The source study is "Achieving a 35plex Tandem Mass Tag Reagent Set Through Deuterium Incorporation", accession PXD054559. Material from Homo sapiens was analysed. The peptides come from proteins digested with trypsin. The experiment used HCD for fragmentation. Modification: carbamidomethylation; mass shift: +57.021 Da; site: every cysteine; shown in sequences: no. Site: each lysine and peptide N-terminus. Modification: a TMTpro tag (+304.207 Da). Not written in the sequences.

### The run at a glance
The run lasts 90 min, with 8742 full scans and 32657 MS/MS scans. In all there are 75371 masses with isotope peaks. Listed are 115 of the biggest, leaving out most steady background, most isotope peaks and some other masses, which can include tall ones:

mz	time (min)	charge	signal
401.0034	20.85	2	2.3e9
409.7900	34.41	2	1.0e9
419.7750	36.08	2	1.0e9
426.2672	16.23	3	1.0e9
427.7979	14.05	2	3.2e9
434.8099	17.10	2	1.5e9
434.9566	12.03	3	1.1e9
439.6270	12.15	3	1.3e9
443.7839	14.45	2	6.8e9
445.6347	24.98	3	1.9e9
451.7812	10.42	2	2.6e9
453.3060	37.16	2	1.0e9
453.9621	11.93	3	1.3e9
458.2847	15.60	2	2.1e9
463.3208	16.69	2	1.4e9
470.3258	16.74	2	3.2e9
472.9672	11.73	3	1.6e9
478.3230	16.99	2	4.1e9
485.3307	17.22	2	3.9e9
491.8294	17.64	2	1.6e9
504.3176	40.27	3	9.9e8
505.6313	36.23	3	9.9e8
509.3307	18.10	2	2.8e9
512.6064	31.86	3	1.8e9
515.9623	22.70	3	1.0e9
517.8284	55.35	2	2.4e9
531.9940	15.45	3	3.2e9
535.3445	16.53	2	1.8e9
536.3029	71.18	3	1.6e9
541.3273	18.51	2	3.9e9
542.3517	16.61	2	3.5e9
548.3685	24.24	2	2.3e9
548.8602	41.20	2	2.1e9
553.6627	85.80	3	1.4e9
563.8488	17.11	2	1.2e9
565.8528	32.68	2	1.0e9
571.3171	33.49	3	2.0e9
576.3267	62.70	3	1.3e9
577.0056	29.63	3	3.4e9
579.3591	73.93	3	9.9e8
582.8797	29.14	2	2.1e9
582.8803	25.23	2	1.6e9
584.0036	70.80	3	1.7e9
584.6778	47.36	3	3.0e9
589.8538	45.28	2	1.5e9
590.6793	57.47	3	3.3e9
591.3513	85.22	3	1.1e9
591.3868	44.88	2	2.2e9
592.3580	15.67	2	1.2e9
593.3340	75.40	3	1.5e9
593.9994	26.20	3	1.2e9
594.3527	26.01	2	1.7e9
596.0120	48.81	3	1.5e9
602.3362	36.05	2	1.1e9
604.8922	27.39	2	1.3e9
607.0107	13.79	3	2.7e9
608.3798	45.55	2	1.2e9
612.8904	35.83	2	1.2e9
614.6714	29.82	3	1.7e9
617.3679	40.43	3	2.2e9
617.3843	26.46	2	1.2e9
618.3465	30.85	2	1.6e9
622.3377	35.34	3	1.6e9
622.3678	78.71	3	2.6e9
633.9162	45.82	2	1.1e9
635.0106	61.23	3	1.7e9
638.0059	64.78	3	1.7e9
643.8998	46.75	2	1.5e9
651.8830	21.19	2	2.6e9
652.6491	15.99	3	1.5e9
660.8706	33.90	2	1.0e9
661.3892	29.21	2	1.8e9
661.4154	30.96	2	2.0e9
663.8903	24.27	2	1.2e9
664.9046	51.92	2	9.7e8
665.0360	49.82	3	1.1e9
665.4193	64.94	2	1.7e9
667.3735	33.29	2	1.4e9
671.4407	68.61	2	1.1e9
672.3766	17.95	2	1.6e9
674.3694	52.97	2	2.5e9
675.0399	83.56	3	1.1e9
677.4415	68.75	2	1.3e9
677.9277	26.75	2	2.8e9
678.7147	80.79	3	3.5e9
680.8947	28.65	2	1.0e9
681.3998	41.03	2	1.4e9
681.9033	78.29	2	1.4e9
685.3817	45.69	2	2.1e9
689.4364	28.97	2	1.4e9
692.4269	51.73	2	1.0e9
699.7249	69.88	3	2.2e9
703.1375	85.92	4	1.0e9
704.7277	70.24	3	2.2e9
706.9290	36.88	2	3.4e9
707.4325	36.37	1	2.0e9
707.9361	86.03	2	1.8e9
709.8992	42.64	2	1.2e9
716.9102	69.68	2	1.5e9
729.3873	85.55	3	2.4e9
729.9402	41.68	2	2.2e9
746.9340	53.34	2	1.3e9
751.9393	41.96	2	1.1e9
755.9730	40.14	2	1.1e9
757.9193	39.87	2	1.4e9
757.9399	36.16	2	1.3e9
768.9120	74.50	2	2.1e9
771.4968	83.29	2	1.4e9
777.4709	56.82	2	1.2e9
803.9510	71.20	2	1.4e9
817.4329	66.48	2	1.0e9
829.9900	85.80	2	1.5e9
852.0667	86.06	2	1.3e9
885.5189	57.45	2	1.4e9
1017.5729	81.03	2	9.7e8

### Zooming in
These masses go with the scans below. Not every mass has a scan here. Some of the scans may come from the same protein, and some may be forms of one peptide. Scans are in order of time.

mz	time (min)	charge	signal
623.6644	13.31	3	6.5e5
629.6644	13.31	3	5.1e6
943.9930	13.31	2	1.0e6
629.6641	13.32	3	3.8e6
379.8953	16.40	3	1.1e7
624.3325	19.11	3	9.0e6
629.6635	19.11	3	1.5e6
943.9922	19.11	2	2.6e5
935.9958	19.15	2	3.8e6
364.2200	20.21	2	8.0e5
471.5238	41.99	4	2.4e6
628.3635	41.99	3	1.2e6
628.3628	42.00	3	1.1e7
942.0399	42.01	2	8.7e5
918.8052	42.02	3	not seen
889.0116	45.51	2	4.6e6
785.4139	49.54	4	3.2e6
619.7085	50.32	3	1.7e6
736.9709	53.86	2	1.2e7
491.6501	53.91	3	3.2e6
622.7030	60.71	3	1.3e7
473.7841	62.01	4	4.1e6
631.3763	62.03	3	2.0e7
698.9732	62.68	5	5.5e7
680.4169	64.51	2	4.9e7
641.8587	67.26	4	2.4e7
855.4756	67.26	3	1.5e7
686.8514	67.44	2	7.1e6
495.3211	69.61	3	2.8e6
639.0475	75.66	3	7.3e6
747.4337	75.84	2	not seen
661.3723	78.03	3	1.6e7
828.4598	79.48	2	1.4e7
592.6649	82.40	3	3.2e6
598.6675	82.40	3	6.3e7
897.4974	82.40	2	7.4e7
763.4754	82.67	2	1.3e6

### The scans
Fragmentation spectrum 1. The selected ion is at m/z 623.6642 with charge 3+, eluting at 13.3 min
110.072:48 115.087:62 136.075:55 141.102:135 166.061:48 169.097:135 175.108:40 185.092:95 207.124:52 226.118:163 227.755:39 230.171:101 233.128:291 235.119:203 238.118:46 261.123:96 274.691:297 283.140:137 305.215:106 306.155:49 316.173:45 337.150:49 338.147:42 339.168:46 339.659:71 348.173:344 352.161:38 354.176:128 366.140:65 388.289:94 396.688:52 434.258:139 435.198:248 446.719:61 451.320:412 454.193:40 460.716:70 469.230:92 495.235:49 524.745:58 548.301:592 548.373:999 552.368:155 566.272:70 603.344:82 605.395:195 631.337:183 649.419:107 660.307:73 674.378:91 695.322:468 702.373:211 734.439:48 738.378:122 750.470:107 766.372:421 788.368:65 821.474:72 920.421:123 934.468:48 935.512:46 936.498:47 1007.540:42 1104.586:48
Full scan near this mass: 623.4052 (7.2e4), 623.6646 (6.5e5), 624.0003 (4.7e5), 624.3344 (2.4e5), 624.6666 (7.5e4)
Ion assignments: 451.320 is y1, 552.368 is y2, 734.439 is y4, 821.474 is y5, 935.512 is y6, 434.258 is b1, 548.301 is b2, 766.372 is b4, 934.468 is b6, 605.395 is y3-H2O, 631.337 is b3-CH4SO, 702.373 is b4-CH4SO, 738.378 is a4, 283.140 is PAN internal, 354.176 is APAN internal, 305.215 is cleaved tag
Suggested sequence: ENM[Oxidation]APANSE[Dehydrated]ATK
Match confidence: 0.30
Also possible: ENM[Oxidation]APANS[Dehydrated]EATK (confidence 0.20); ENM[Oxidation]APANSEAT[Dehydrated]K (confidence 0.10); other (confidence 0.40)
Too few site-determining ions to place the modification firmly.
From: Rab11 family-interacting protein 1 (RAB11FIP1, Q6WKZ4), if the peptide is right

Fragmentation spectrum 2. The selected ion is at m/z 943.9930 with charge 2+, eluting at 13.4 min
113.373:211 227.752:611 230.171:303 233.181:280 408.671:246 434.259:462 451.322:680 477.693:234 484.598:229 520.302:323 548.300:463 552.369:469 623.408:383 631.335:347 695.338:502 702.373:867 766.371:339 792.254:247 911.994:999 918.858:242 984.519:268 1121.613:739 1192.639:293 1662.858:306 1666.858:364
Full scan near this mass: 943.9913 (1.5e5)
Ion assignments: 451.322 is y1, 552.369 is y2, 623.408 is y3, 1121.613 is y8, 1192.639 is y9, 434.259 is b1, 548.300 is b2, 695.338 is b3, 766.371 is b4, 631.335 is b3-CH4SO, 702.373 is b4-CH4SO, 520.302 is a2, 911.994 is p-CH4SO++
Suggested sequence: ENM[Oxidation]APANSEATK
Match confidence: 0.99
From: Rab11 family-interacting protein 1 (RAB11FIP1, Q6WKZ4)

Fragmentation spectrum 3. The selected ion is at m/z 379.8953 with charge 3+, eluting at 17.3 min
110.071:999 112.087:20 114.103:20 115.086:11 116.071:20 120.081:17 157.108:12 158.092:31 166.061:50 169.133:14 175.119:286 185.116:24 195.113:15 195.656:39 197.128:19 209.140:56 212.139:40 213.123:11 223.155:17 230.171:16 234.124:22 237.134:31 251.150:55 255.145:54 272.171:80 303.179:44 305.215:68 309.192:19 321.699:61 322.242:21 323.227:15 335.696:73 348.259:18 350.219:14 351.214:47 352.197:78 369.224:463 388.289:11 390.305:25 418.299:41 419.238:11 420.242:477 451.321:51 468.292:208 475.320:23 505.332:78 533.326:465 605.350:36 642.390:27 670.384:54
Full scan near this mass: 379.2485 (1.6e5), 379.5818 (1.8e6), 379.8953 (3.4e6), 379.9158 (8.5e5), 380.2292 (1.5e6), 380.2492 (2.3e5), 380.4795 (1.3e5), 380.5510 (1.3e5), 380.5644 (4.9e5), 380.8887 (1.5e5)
Ion assignments: 175.119 is y1, 272.171 is y2, 369.224 is y3, 185.116 is y3++, 468.292 is y4, 605.350 is y5, 303.179 is y5++, 420.242 is b1, 533.326 is b2, 670.384 is b3, 335.696 is b3++, 157.108 is y1-H2O, 158.092 is y1-NH3, 255.145 is y2-NH3, 351.214 is y3-H2O, 352.197 is y3-NH3, 505.332 is a2, 642.390 is a3, 169.133 is VP-CO internal, 195.113 is PP internal, 197.128 is VP internal, 209.140 is HV-CO internal, 223.155 is IH-CO internal, 237.134 is HV internal, 251.150 is IH internal, 350.219 is IHV internal, 110.071 is imm(H), 112.087 is imm(R-NH3), 305.215 is cleaved tag
Suggested sequence: DIHVPPR
Match confidence: 0.99
From: Stomatin-like protein 2, mitochondrial (STOML2, Q9UJZ1)

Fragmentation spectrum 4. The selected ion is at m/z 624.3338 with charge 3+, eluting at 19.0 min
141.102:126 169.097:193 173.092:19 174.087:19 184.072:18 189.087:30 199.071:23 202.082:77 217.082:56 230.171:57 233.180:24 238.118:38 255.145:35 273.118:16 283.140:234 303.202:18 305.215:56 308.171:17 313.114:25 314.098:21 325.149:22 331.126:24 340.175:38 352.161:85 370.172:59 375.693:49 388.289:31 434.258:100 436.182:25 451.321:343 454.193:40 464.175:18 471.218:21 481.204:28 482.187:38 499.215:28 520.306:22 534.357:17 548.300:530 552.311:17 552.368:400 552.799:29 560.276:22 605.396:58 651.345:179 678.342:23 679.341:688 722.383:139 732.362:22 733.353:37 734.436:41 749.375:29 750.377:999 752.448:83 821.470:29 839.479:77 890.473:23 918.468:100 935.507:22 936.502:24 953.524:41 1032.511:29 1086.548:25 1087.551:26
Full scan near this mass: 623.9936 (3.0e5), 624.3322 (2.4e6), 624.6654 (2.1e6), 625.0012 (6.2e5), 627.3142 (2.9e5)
Relative to scan 2, this peptide measures about 15.99 Da lighter. Shared peaks include scan 2's b1, b2, y1 and y2. Shifted by that mass: that scan's b3 to 679.341, b4 to 750.377.
Ion assignments: 451.321 is y1, 552.368 is y2, 752.448 is y4, 839.479 is y5, 953.524 is y6, 434.258 is b1, 548.300 is b2, 679.341 is b3, 750.377 is b4, 918.468 is b6, 1032.511 is b7, 534.357 is y2-H2O, 605.396 is y3-H2O, 303.202 is y3-H2O++, 734.436 is y4-H2O, 821.470 is y5-H2O, 935.507 is y6-H2O, 936.502 is y6-NH3, 552.311 is y8-H2O++, 552.799 is y8-NH3++, 732.362 is b4-H2O, 733.353 is b4-NH3, 520.306 is a2, 651.345 is a3, 722.383 is a4, 890.473 is a6, 141.102 is AP-CO internal, 169.097 is AP internal, 173.092 is AT internal, 174.087 is NS-CO internal, 184.072 is NS-H2O internal, 189.087 is SE-CO internal, 199.071 is SE-H2O internal, 202.082 is NS internal, 217.082 is SE internal, 273.118 is ANS internal, 283.140 is PAN internal, 313.114 is NSE-H2O internal, 331.126 is NSE internal, 370.172 is PANS internal, 499.215 is PANSE internal, 305.215 is cleaved tag
Suggested sequence: ENMAPANSEATK
Match confidence: 0.99
From: Rab11 family-interacting protein 1 (RAB11FIP1, Q6WKZ4)

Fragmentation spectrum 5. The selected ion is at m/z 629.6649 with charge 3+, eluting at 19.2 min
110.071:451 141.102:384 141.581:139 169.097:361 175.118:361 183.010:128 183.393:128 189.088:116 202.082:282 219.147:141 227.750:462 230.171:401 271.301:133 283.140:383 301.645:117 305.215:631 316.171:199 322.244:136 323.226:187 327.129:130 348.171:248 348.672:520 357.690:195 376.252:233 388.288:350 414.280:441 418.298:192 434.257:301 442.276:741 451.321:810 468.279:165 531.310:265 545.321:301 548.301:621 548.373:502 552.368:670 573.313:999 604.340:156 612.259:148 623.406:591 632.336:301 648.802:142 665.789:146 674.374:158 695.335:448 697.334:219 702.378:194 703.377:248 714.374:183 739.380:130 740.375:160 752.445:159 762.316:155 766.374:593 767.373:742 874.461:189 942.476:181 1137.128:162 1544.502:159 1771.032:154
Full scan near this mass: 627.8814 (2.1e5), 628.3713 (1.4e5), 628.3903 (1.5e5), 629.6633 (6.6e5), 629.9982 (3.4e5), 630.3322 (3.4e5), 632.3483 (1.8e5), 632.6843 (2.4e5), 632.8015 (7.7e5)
Same neutral mass as scan 2, at another charge, but 6 min later. The peaks in common include that scan's b1, b2, b3, b4, y1, y2 and y3.
Ion assignments: 451.321 is y1, 552.368 is y2, 623.406 is y3, 752.445 is y4, 434.257 is b1, 548.301 is b2, 695.335 is b3, 766.374 is b4, 702.378 is b4-CH4SO, 283.140 is PAN internal, 305.215 is cleaved tag
Suggested sequence: ENM[Oxidation]APANSEATK
Match confidence: 0.99
From: Rab11 family-interacting protein 1 (RAB11FIP1, Q6WKZ4)

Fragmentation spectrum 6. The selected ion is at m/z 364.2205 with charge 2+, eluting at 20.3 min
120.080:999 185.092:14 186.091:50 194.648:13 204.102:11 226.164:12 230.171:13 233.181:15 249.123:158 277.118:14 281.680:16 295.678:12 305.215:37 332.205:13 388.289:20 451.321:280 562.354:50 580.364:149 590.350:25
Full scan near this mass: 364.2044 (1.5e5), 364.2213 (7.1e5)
Ion assignments: -
Suggested sequence: no reliable match

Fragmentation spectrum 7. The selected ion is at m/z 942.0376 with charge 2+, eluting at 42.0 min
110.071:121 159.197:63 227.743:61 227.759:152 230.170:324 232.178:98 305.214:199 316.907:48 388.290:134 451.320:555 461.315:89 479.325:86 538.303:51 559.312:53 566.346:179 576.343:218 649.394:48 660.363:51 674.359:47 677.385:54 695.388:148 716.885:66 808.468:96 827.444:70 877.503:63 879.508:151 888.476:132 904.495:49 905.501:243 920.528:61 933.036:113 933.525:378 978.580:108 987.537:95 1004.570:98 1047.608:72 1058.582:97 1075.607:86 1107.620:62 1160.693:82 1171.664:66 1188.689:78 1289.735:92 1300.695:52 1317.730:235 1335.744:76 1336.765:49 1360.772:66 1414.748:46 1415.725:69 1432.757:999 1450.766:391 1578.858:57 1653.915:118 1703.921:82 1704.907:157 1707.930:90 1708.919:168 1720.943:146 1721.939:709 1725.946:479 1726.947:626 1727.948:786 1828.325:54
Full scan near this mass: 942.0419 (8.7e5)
Ion assignments: 451.320 is y1, 566.346 is y2, 695.388 is y3, 808.468 is y4, 879.508 is y5, 978.580 is y6, 1107.620 is y7, 461.315 is b1, 576.343 is b2, 677.385 is b3, 905.501 is b5, 1004.570 is b6, 1075.607 is b7, 538.303 is b7++, 1188.689 is b8, 1317.730 is b9, 1432.757 is b10, 716.885 is b10++, 1289.735 is y9-H2O, 559.312 is b2-NH3, 660.363 is b3-NH3, 888.476 is b5-NH3, 987.537 is b6-NH3, 1058.582 is b7-NH3, 1171.664 is b8-NH3, 1300.695 is b9-NH3, 1414.748 is b10-H2O, 1415.725 is b10-NH3, 649.394 is a3, 877.503 is a5, 1047.608 is a7, 1160.693 is a8, 933.036 is p-H2O++, 933.525 is p-NH3++, 305.214 is cleaved tag
Suggested sequence: RDTVEVALEDK
Match confidence: 0.99
From: Filamin-C (FLNC, Q14315)

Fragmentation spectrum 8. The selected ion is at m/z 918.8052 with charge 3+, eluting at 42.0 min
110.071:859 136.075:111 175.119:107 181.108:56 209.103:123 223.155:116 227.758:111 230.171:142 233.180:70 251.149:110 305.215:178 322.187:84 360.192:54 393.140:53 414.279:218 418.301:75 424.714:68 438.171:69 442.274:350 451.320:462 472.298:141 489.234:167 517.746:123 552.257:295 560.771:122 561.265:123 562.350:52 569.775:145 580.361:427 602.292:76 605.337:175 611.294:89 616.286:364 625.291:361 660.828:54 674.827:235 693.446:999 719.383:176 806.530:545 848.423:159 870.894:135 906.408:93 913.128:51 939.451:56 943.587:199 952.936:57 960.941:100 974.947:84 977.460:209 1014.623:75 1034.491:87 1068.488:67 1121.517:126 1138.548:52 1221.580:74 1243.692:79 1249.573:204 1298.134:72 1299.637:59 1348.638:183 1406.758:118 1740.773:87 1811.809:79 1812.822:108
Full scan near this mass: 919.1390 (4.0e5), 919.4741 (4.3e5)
Ion assignments: 451.320 is y1, 580.361 is y2, 693.446 is y3, 806.530 is y4, 943.587 is y5, 472.298 is y5++, 1014.623 is y6, 1243.692 is y8, 1406.758 is y9, 442.274 is b1, 605.337 is b2, 719.383 is b3, 360.192 is b3++, 848.423 is b4, 424.714 is b4++, 977.460 is b5, 489.234 is b5++, 1034.491 is b6, 517.746 is b6++, 1121.517 is b7, 561.265 is b7++, 1249.573 is b8, 625.291 is b8++, 1348.638 is b9, 674.827 is b9++, 1740.773 is b12, 870.894 is b12++, 1811.809 is b13, 906.408 is b13++, 974.947 is b14++, 562.350 is y2-H2O, 552.257 is b7-H2O++, 616.286 is b8-H2O++, 414.279 is a1, 1221.580 is a8, 913.128 is p-NH3+++, 181.108 is AH-CO internal, 209.103 is AH internal, 223.155 is HI-CO internal, 251.149 is HI internal, 322.187 is AHI internal, 393.140 is YND internal, 438.171 is NDAH internal, 110.071 is imm(H), 136.075 is imm(Y), 305.215 is cleaved tag, 1812.822 is b13 isotope
Suggested sequence: HYNEEGSQVYNDAHILEK
Match confidence: 0.99
From: Protein polybromo-1 (PBRM1, Q86U86)

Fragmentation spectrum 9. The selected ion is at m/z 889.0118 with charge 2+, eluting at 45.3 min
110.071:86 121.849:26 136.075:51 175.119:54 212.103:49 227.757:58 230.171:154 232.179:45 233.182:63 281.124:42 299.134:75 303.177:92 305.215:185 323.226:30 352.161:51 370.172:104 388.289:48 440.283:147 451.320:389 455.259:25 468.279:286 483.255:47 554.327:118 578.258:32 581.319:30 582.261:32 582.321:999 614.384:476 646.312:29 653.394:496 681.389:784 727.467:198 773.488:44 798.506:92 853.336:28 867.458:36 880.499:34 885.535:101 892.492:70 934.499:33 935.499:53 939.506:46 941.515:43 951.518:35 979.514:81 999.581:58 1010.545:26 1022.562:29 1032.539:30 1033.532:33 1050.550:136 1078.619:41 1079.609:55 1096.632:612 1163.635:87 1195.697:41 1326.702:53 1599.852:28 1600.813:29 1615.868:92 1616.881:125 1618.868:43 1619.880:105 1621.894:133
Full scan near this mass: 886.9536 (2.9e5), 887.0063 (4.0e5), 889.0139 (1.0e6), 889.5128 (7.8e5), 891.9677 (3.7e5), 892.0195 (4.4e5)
Ion assignments: 451.320 is y1, 614.384 is y2, 727.467 is y3, 798.506 is y4, 885.535 is y5, 999.581 is y6, 1096.632 is y7, 1195.697 is y8, 468.279 is b1, 582.321 is b2, 681.389 is b3, 892.492 is b5, 979.514 is b6, 1050.550 is b7, 1163.635 is b8, 1326.702 is b9, 1078.619 is y7-H2O, 1079.609 is y7-NH3, 1032.539 is b7-H2O, 1033.532 is b7-NH3, 440.283 is a1, 554.327 is a2, 653.394 is a3, 951.518 is a6, 1022.562 is a7, 880.499 is p-NH3++, 212.103 is PN internal, 281.124 is PNS-H2O internal, 299.134 is PNS internal, 370.172 is PNSA internal, 483.255 is PNSAI internal, 136.075 is imm(Y), 305.215 is cleaved tag
Suggested sequence: YNVPNSAIYK
Match confidence: 0.99
From: Protein polybromo-1 (PBRM1, Q86U86)

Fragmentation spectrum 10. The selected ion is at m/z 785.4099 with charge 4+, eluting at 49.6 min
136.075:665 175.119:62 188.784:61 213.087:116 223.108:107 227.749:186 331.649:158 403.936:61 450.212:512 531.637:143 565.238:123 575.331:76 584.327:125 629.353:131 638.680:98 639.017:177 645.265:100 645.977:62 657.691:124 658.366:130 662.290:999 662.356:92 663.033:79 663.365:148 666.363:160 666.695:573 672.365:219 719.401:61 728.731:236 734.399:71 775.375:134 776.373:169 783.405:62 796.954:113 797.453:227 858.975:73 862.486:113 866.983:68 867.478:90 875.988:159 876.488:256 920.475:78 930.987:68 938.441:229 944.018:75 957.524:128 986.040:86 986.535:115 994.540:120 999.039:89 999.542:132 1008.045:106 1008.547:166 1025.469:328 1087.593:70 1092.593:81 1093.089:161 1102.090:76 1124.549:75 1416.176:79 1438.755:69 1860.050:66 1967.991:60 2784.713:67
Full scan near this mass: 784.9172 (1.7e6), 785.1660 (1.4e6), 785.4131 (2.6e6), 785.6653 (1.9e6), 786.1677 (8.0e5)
Ion assignments: 175.119 is y1, 450.212 is y4, 565.238 is y5, 662.290 is y6, 331.649 is y6++, 775.375 is y7, 938.441 is y8, 1025.469 is y9, 1124.549 is y10, 796.954 is b9++, 531.637 is b9+++, 875.988 is b11++, 584.327 is b11+++, 957.524 is b12++, 638.680 is b12+++, 1008.045 is b13++, 672.365 is b13+++, 734.399 is b15+++, 645.265 is y6-NH3, 866.983 is b11-H2O++, 867.478 is b11-NH3++, 999.039 is b13-H2O++, 213.087 is PD internal, 136.075 is imm(Y), 639.017 is b12+++ isotope, 876.488 is b11++ isotope, 999.542 is b13-H2O++ isotope, 1008.547 is b13++ isotope
Suggested sequence: KANIRDNGDGTYTVSYLPDMSGR
Match confidence: 0.99
From: Filamin-C (FLNC, Q14315)

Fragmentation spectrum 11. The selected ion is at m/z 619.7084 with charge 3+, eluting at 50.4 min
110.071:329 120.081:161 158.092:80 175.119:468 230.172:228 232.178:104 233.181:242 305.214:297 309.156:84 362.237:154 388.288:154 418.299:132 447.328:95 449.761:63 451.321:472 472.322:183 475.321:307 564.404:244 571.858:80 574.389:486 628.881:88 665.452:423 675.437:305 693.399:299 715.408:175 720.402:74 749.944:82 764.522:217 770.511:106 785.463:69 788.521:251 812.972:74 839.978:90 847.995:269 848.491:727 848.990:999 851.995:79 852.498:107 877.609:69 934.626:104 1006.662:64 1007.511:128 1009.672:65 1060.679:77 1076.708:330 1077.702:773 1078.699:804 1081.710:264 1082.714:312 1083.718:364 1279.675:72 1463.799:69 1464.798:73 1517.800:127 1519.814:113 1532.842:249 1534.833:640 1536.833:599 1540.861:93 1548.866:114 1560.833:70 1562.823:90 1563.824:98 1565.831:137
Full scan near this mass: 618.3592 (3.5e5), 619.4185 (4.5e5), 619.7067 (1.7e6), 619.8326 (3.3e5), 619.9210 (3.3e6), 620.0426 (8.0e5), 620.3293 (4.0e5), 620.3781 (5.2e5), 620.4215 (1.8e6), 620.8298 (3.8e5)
Ion assignments: 175.119 is y1, 472.322 is y4, 715.408 is y6, 1007.511 is y8, 720.402 is y9++, 418.299 is b1, 571.858 is b4++, 628.881 is b5++, 693.399 is b6++, 749.944 is b7++, 785.463 is b8++, 158.092 is y1-NH3, 305.214 is cleaved tag
Suggested sequence: LKYENELALR
Match confidence: 0.90
From: Keratin, type I cytoskeletal 15 (KRT15, P19012) (or a close relative), a common contaminant

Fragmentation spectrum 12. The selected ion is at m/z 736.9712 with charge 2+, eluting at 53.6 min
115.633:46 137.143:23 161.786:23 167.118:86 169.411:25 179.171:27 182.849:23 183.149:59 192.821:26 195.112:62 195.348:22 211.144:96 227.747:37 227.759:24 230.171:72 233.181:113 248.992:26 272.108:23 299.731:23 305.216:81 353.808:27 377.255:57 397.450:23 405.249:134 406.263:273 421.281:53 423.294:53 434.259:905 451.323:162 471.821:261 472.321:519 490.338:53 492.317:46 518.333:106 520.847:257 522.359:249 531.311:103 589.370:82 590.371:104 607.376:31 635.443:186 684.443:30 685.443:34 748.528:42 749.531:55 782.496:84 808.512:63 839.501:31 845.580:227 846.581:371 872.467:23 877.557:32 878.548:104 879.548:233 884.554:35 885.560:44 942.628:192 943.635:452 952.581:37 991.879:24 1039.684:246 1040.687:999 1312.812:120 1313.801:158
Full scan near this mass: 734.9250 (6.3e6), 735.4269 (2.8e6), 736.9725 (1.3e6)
Ion assignments: 451.323 is y1, 522.359 is y2, 635.443 is y3, 748.528 is y4, 845.580 is y5, 423.294 is y5++, 942.628 is y6, 471.821 is y6++, 1039.684 is y7, 434.259 is b1, 531.311 is b2, 406.263 is a1, 405.249 is PPPL internal, 421.281 is PPLL internal, 492.317 is PPLLA internal, 518.333 is PPPLL internal, 589.370 is PPPLLA internal, 305.216 is cleaved tag
Suggested sequence: EPPPLLAK
Match confidence: 0.99
From: Palladin (PALLD, Q8WX93)

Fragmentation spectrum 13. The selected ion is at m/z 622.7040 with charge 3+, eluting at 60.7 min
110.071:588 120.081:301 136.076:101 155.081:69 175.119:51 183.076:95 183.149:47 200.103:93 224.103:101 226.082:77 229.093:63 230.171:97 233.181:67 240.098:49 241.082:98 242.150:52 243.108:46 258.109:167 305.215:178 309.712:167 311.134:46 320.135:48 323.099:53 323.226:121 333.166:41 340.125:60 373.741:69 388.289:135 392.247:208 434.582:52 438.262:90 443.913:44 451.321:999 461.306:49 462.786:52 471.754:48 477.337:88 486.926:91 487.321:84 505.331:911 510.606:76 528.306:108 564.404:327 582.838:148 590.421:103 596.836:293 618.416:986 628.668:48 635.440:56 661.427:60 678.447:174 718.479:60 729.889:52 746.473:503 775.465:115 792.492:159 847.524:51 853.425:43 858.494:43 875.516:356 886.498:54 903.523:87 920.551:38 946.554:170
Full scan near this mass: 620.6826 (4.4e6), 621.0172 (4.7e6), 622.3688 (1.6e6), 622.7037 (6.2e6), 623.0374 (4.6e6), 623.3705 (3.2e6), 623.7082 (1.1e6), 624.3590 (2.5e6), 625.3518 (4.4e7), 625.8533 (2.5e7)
Ion assignments: 451.321 is y1, 564.404 is y2, 678.447 is y3, 792.492 is y4, 920.551 is y5, 392.247 is b1, 505.331 is b2, 618.416 is b3, 746.473 is b4, 875.516 is b5, 946.554 is b6, 661.427 is y3-NH3, 775.465 is y4-NH3, 903.523 is y5-NH3, 487.321 is b2-H2O, 858.494 is b5-NH3, 477.337 is a2, 590.421 is a3, 718.479 is a4, 847.524 is a5, 200.103 is AQ internal, 229.093 is NN internal, 240.098 is QE-H2O internal, 242.150 is LQ internal, 243.108 is QN internal, 258.109 is QE internal, 305.215 is cleaved tag
Suggested sequence: SLLQEAQNNLK
Match confidence: 0.99
From: Inositol-pentakisphosphate 2-kinase (IPPK, Q9H8X2)

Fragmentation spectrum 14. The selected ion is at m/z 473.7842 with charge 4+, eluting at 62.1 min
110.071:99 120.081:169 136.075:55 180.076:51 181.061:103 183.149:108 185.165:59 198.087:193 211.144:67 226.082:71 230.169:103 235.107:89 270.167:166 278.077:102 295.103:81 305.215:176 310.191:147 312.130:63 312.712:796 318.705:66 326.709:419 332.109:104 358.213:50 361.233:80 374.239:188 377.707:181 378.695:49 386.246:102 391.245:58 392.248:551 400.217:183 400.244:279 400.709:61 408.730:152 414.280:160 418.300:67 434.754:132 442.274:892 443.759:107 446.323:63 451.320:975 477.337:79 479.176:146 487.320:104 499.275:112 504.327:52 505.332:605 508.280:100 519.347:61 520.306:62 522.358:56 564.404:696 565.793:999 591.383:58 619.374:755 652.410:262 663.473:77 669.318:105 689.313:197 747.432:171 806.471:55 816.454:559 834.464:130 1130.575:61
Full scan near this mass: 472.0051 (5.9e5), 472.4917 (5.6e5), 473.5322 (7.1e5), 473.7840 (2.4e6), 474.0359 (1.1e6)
Ion assignments: 451.320 is y1, 564.404 is y2, 663.473 is y3, 442.274 is b1, 270.167 is b2++, 652.410 is b3, 326.709 is b3++, 400.244 is b4++, 443.759 is b5++, 508.280 is b6++, 1130.575 is b7, 565.793 is b7++, 434.754 is b5-H2O++, 499.275 is b6-H2O++, 414.280 is a1, 183.149 is PL-CO internal, 211.144 is PL internal, 235.107 is FS internal, 332.109 is SED internal, 358.213 is PLF internal, 479.176 is FSED internal, 689.313 is PLFSED internal, 110.071 is imm(H), 120.081 is imm(F), 305.215 is cleaved tag
Suggested sequence: HPLFSEDVVLK
Match confidence: 0.99
From: Sorting nexin-8 (SNX8, Q9Y5X2)

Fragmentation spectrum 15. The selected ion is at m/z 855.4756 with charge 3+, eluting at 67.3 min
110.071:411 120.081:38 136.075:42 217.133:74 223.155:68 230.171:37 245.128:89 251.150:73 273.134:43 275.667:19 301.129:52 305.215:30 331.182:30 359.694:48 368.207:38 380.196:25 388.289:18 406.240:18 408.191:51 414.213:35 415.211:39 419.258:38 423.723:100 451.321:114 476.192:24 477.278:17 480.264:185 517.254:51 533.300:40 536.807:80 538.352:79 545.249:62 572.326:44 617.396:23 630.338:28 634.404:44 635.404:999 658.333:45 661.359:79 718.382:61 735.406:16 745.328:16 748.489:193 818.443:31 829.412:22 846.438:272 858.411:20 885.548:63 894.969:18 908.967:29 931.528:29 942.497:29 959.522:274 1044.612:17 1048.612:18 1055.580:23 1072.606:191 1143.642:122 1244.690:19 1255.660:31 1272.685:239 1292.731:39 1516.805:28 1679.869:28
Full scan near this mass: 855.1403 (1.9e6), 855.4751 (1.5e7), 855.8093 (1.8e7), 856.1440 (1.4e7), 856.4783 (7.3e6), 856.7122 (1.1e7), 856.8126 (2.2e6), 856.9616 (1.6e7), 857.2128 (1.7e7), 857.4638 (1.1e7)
Ion assignments: 451.321 is y1, 538.352 is y2, 635.404 is y3, 748.489 is y4, 885.548 is y5, 1048.612 is y6, 1292.731 is y8, 419.258 is b1, 533.300 is b2, 661.359 is b3, 718.382 is b4, 846.438 is b5, 959.522 is b6, 1072.606 is b7, 1143.642 is b8, 1272.685 is b9, 1516.805 is b11, 1679.869 is b12, 908.967 is b13++, 617.396 is y3-H2O, 829.412 is b5-NH3, 942.497 is b6-NH3, 1055.580 is b7-NH3, 1255.660 is b9-NH3, 818.443 is a5, 931.528 is a6, 1044.612 is a7, 1244.690 is a9, 217.133 is PF-CO internal, 223.155 is HL-CO internal, 245.128 is PF internal, 251.150 is HL internal, 273.134 is YH-CO internal, 301.129 is YH internal, 408.191 is PFY internal, 414.213 is YHL internal, 545.249 is PFYH internal, 658.333 is PFYHL internal, 110.071 is imm(H), 120.081 is imm(F), 136.075 is imm(Y), 305.215 is cleaved tag
Suggested sequence: NNQGQLIAEPFYHLPSK
Match confidence: 0.99
From: Protein polybromo-1 (PBRM1, Q86U86)

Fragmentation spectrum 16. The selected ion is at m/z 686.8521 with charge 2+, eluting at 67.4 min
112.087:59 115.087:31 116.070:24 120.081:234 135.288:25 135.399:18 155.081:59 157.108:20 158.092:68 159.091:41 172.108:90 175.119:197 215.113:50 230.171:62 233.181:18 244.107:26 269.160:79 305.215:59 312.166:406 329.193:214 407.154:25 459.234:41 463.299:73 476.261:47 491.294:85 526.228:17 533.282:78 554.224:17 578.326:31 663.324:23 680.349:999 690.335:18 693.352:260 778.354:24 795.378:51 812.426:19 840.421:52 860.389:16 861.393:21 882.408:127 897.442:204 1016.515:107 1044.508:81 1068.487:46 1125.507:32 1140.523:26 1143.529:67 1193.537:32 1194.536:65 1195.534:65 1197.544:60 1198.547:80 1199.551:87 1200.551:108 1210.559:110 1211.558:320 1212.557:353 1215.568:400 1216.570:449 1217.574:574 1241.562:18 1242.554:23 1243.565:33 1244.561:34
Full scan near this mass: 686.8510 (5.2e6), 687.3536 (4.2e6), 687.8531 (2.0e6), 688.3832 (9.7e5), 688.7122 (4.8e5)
Ion assignments: 175.119 is y1, 329.193 is y3, 476.261 is y4, 533.282 is y5, 680.349 is y6, 795.378 is y7, 882.408 is y8, 491.294 is b1, 578.326 is b2, 693.352 is b3, 840.421 is b4, 897.442 is b5, 1044.508 is b6, 157.108 is y1-H2O, 158.092 is y1-NH3, 215.113 is y2-NH3, 312.166 is y3-NH3, 459.234 is y4-NH3, 663.324 is y6-NH3, 778.354 is y7-NH3, 463.299 is a1, 812.426 is a4, 1016.515 is a6, 155.081 is PG internal, 407.154 is SDFG internal, 112.087 is imm(R-NH3), 120.081 is imm(F), 159.091 is imm(W), 305.215 is cleaved tag
Suggested sequence: WSDFGFPGR
Match confidence: 0.99
From: HSPB1-associated protein 1 (HSPBAP1, Q96EW2)

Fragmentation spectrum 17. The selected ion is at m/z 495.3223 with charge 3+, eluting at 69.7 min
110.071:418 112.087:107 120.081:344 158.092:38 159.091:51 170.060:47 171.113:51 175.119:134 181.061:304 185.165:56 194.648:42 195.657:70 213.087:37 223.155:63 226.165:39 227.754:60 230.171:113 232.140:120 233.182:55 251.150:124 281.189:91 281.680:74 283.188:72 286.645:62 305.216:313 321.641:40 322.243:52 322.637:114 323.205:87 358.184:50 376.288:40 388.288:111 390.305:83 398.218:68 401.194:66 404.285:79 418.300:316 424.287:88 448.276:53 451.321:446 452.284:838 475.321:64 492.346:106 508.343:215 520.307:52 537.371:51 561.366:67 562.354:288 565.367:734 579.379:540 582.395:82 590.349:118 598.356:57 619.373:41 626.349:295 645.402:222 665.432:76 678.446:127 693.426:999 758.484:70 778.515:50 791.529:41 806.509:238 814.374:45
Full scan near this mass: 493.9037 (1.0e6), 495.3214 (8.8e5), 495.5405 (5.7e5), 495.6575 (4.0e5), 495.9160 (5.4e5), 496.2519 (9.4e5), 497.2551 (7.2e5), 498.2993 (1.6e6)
Ion assignments: 451.321 is y1, 226.165 is y1++, 579.379 is y2, 678.446 is y3, 791.529 is y4, 452.284 is b1, 565.367 is b2, 693.426 is b3, 806.509 is b4, 561.366 is y2-H2O, 562.354 is y2-NH3, 281.680 is y2-NH3++, 424.287 is a1, 537.371 is a2, 665.432 is a3, 778.515 is a4, 120.081 is imm(F), 305.216 is cleaved tag
Suggested sequence: FIQLVQK
Match confidence: 0.99
From: E3 ubiquitin-protein ligase HECTD3 (HECTD3, Q5T447)

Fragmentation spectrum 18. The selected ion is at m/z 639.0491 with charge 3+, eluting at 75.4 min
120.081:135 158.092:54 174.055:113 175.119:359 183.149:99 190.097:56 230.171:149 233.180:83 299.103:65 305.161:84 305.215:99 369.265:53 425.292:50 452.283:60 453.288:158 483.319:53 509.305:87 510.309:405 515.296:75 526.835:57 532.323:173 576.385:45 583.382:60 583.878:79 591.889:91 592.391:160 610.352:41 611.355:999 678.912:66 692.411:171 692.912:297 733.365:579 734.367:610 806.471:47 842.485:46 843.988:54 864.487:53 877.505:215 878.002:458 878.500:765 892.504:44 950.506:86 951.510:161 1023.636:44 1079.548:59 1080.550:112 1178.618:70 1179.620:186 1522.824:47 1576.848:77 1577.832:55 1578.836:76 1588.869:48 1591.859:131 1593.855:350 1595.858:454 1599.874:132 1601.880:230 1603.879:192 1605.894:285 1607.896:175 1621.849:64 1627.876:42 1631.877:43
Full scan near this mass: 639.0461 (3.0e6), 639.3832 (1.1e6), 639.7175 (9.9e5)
Ion assignments: 175.119 is y1, 532.323 is y4, 950.506 is y7, 1079.548 is y8, 1178.618 is y9, 369.265 is b1++, 483.319 is b3++, 526.835 is b4++, 583.382 is b5++, 692.411 is b6++, 158.092 is y1-NH3, 305.161 is y2-NH3, 515.296 is y4-NH3, 733.365 is y5-NH3, 120.081 is imm(F), 305.215 is cleaved tag, 583.878 is b5++ isotope
Suggested sequence: KVESLW[Dioxidation]PIFR
Match confidence: 0.90
From: Protein BUD31 homolog (BUD31, P41223)

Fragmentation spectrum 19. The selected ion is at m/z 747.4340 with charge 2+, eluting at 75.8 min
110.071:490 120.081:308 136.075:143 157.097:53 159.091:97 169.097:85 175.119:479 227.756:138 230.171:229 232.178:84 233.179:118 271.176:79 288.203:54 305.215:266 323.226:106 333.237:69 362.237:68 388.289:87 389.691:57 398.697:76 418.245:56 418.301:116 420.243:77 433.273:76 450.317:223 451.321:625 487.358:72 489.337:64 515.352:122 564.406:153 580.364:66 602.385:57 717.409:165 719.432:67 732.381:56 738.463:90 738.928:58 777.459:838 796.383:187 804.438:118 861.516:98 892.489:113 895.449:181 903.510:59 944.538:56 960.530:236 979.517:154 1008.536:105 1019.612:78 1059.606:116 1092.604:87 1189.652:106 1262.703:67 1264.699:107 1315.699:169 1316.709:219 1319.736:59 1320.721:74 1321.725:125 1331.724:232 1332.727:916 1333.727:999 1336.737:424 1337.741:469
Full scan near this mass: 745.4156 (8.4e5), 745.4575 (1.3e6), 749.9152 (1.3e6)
Ion assignments: 175.119 is y1, 288.203 is y2, 777.459 is y7, 892.489 is y8, 979.517 is y9, 1092.604 is y10, 515.352 is b2, 602.385 is b3, 717.409 is b4, 804.438 is b5, 903.510 is b6, 960.530 is b7, 1059.606 is b8, 1319.736 is b10, 271.176 is y2-NH3, 418.245 is y3-NH3, 487.358 is a2, 738.928 is p-NH3++, 120.081 is imm(F), 305.215 is cleaved tag
Suggested sequence: PISDSVGVFLR
Match confidence: 0.99
From: Calcium uniporter protein, mitochondrial (MCU, Q8NE86)

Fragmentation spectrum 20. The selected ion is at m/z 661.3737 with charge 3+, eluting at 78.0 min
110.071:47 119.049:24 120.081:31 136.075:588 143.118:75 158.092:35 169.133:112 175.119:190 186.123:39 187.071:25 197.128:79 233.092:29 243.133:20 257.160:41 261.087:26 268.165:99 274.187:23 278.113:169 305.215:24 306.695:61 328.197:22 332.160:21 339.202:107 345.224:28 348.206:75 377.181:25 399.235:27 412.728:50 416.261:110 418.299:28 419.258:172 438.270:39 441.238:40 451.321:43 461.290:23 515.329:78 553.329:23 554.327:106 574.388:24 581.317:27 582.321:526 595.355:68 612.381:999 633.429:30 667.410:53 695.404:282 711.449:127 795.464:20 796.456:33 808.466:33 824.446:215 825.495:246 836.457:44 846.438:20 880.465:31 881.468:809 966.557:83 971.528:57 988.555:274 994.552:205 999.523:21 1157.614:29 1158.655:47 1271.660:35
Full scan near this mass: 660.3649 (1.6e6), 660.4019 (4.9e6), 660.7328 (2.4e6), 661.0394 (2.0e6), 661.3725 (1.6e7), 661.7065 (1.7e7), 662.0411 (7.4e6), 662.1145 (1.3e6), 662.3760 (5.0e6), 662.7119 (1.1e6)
Ion assignments: 175.119 is y1, 274.187 is y2, 345.224 is y3, 416.261 is y4, 515.329 is y5, 612.381 is y6, 306.695 is y6++, 711.449 is y7, 825.495 is y8, 988.555 is y9, 1158.655 is y11, 419.258 is b1, 582.321 is b2, 695.404 is b3, 824.446 is b4, 881.468 is b5, 994.552 is b6, 1157.614 is b7, 1271.660 is b8, 158.092 is y1-NH3, 257.160 is y2-NH3, 328.197 is y3-NH3, 399.235 is y4-NH3, 595.355 is y6-NH3, 808.466 is y8-NH3, 971.528 is y9-NH3, 554.327 is a2, 667.410 is a3, 796.456 is a4, 966.557 is a6, 169.133 is VP-CO internal, 187.071 is EG internal, 197.128 is VP internal, 243.133 is LE internal, 268.165 is PVA internal, 278.113 is YN internal, 339.202 is PVAA internal, 377.181 is YNV internal, 438.270 is PVAAV internal, 136.075 is imm(Y), 305.215 is cleaved tag
Suggested sequence: NYLEGIYNVPVAAVR
Match confidence: 0.99
From: Large ribosomal subunit protein uL23m (MRPL23, Q16540)

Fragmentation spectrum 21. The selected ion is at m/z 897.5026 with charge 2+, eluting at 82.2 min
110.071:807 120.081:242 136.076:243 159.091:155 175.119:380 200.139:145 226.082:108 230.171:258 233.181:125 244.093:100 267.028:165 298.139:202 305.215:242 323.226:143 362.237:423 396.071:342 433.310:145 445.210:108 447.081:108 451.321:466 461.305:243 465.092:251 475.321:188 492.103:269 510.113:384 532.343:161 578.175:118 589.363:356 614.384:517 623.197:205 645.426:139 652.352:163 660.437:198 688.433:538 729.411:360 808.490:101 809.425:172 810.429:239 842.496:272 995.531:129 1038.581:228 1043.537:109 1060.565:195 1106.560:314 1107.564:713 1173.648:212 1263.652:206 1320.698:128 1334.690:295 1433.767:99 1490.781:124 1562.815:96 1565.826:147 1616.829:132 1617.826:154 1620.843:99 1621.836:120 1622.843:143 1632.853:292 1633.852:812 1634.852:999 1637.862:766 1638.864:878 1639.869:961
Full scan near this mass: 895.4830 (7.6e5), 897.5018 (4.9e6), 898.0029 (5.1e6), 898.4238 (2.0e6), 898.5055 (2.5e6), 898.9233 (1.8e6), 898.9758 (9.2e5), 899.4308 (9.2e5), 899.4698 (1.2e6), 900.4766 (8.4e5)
Ion assignments: 175.119 is y1, 809.425 is y6, 1106.560 is y9, 362.237 is b1, 461.305 is b2, 532.343 is b3, 589.363 is b4, 688.433 is b5, 433.310 is a2, 660.437 is a5, 120.081 is imm(F), 159.091 is imm(W), 305.215 is cleaved tag
Suggested sequence: GVAGVPAEFSIWTR
Match confidence: 0.90
From: Filamin-C (FLNC, Q14315)

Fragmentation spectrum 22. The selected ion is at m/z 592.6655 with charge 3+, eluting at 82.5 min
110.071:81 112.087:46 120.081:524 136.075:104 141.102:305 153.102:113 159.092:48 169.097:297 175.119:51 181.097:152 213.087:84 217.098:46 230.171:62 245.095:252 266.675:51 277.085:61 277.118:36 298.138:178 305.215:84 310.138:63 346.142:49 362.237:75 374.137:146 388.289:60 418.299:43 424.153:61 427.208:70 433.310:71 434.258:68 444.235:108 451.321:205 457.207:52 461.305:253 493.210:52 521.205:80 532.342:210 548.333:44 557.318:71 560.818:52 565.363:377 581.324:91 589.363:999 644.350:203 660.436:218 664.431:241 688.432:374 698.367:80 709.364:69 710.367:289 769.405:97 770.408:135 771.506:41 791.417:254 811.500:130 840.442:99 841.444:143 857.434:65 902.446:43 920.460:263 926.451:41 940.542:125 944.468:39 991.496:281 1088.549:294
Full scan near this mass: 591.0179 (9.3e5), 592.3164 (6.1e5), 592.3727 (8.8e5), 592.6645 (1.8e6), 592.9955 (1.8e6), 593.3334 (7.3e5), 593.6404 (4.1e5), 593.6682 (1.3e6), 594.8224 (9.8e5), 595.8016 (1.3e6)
Relative to scan 21, this peptide measures about 18.02 Da lighter. Recurring here: scan 21's b1, b2, b3, b4, b5 and y1. Shifted by that mass: scan 21's y6 to 791.417, y9 to 1088.549.
Ion assignments: 175.119 is y1, 444.235 is y3, 557.318 is y4, 644.350 is y5, 791.417 is y6, 920.460 is y7, 991.496 is y8, 1088.549 is y9, 362.237 is b1, 461.305 is b2, 532.342 is b3, 589.363 is b4, 688.432 is b5, 427.208 is y3-NH3, 902.446 is y7-H2O, 433.310 is a2, 660.436 is a5, 141.102 is PA-CO internal, 169.097 is PA internal, 277.118 is EF internal, 298.138 is PAE internal, 112.087 is imm(R-NH3), 120.081 is imm(F), 159.092 is imm(W), 305.215 is cleaved tag
Suggested sequence: GVAGVPAEFSIWT[Dehydrated]R
Match confidence: 0.85
Also possible: other (confidence 0.15)
From: Filamin-C (FLNC, Q14315)

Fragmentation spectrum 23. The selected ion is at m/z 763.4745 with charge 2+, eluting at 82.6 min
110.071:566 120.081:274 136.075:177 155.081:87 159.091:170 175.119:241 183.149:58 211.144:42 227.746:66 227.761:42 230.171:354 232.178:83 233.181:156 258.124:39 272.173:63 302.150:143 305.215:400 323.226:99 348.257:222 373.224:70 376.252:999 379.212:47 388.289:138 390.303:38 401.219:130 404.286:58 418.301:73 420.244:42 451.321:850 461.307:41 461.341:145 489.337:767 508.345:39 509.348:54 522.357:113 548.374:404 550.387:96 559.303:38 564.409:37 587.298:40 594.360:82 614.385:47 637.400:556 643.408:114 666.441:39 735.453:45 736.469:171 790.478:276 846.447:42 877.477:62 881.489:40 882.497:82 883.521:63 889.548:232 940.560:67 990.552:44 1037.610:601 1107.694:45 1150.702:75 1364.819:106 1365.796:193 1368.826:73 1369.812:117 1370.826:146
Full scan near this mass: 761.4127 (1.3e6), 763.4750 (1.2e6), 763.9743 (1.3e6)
Ion assignments: 451.321 is y1, 637.400 is y2, 736.469 is y3, 940.560 is y5, 1037.610 is y6, 1150.702 is y7, 376.252 is b1, 489.337 is b2, 643.408 is b4, 790.478 is b5, 889.548 is b6, 348.257 is a1, 461.341 is a2, 155.081 is PG internal, 183.149 is LP-CO internal, 211.144 is LP internal, 302.150 is PGF internal, 401.219 is PGFV internal, 587.298 is PGFVW internal, 120.081 is imm(F), 159.091 is imm(W), 305.215 is cleaved tag
Suggested sequence: ALPGFVWK
Match confidence: 0.99
From: E3 ubiquitin-protein ligase HECTD3 (HECTD3, Q5T447)

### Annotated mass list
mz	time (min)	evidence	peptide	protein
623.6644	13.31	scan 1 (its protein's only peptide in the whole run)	ENM[Oxidation]APANSE[Dehydrated]ATK (only a guess)	RAB11FIP1, if the peptide is right (rests on one peptide)
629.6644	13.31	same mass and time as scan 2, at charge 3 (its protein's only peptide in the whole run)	ENM[Oxidation]APANSEATK	RAB11FIP1 (rests on one peptide)
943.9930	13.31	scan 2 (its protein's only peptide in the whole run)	ENM[Oxidation]APANSEATK	RAB11FIP1 (rests on one peptide)
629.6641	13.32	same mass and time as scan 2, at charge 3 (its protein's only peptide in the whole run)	ENM[Oxidation]APANSEATK	RAB11FIP1 (rests on one peptide)
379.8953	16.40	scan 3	DIHVPPR	STOML2
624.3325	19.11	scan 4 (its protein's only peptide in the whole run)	ENMAPANSEATK	RAB11FIP1 (rests on one peptide)
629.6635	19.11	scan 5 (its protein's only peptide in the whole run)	ENM[Oxidation]APANSEATK	RAB11FIP1 (rests on one peptide)
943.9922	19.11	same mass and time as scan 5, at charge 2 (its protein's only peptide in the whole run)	ENM[Oxidation]APANSEATK	RAB11FIP1 (rests on one peptide)
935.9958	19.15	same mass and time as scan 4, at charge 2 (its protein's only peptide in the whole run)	ENMAPANSEATK	RAB11FIP1 (rests on one peptide)
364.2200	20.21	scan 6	no label	-
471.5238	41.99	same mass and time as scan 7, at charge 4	RDTVEVALEDK	FLNC
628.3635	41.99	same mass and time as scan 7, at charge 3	RDTVEVALEDK	FLNC
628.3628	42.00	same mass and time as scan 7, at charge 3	RDTVEVALEDK	FLNC
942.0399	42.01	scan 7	RDTVEVALEDK	FLNC
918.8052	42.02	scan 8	HYNEEGSQVYNDAHILEK	PBRM1
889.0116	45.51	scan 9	YNVPNSAIYK	PBRM1
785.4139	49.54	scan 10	KANIRDNGDGTYTVSYLPDMSGR	FLNC
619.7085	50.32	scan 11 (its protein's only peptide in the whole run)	LKYENELALR	KRT15 (or a close relative), a contaminant (rests on one peptide)
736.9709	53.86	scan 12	EPPPLLAK	PALLD
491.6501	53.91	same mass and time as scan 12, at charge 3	EPPPLLAK	PALLD
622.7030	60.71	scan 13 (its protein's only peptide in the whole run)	SLLQEAQNNLK	IPPK (rests on one peptide)
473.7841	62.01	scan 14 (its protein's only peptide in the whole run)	HPLFSEDVVLK	SNX8 (rests on one peptide)
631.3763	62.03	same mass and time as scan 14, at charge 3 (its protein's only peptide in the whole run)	HPLFSEDVVLK	SNX8 (rests on one peptide)
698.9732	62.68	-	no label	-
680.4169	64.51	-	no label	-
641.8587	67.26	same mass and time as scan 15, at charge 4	NNQGQLIAEPFYHLPSK	PBRM1
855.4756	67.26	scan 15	NNQGQLIAEPFYHLPSK	PBRM1
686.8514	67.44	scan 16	WSDFGFPGR	HSPBAP1
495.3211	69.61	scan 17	FIQLVQK	HECTD3
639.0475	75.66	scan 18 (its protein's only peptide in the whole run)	KVESLW[Dioxidation]PIFR	BUD31 (rests on one peptide)
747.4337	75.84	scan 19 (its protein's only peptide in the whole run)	PISDSVGVFLR	MCU (rests on one peptide)
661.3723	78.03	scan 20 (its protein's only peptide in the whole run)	NYLEGIYNVPVAAVR	MRPL23 (rests on one peptide)
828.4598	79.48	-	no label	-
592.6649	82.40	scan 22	GVAGVPAEFSIWT[Dehydrated]R	FLNC
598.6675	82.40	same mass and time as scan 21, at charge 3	GVAGVPAEFSIWTR	FLNC
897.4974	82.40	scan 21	GVAGVPAEFSIWTR	FLNC
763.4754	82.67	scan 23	ALPGFVWK	HECTD3

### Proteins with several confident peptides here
- Scans 7, 10, 21 and 22: 3 peptides of Filamin-C (FLNC, Q14315). These scans cover residues 421-431, 1587-1609 and 2327-2340 of its 2725 residues.
- Scans 8, 9 and 15: 3 peptides of Protein polybromo-1 (PBRM1, Q86U86). These scans cover residues 398-414, 462-471 and 599-616 of its 1689 residues.
- Scans 17 and 23: 2 peptides of E3 ubiquitin-protein ligase HECTD3 (HECTD3, Q5T447). These scans cover residues 618-625 and 699-705 of its 861 residues.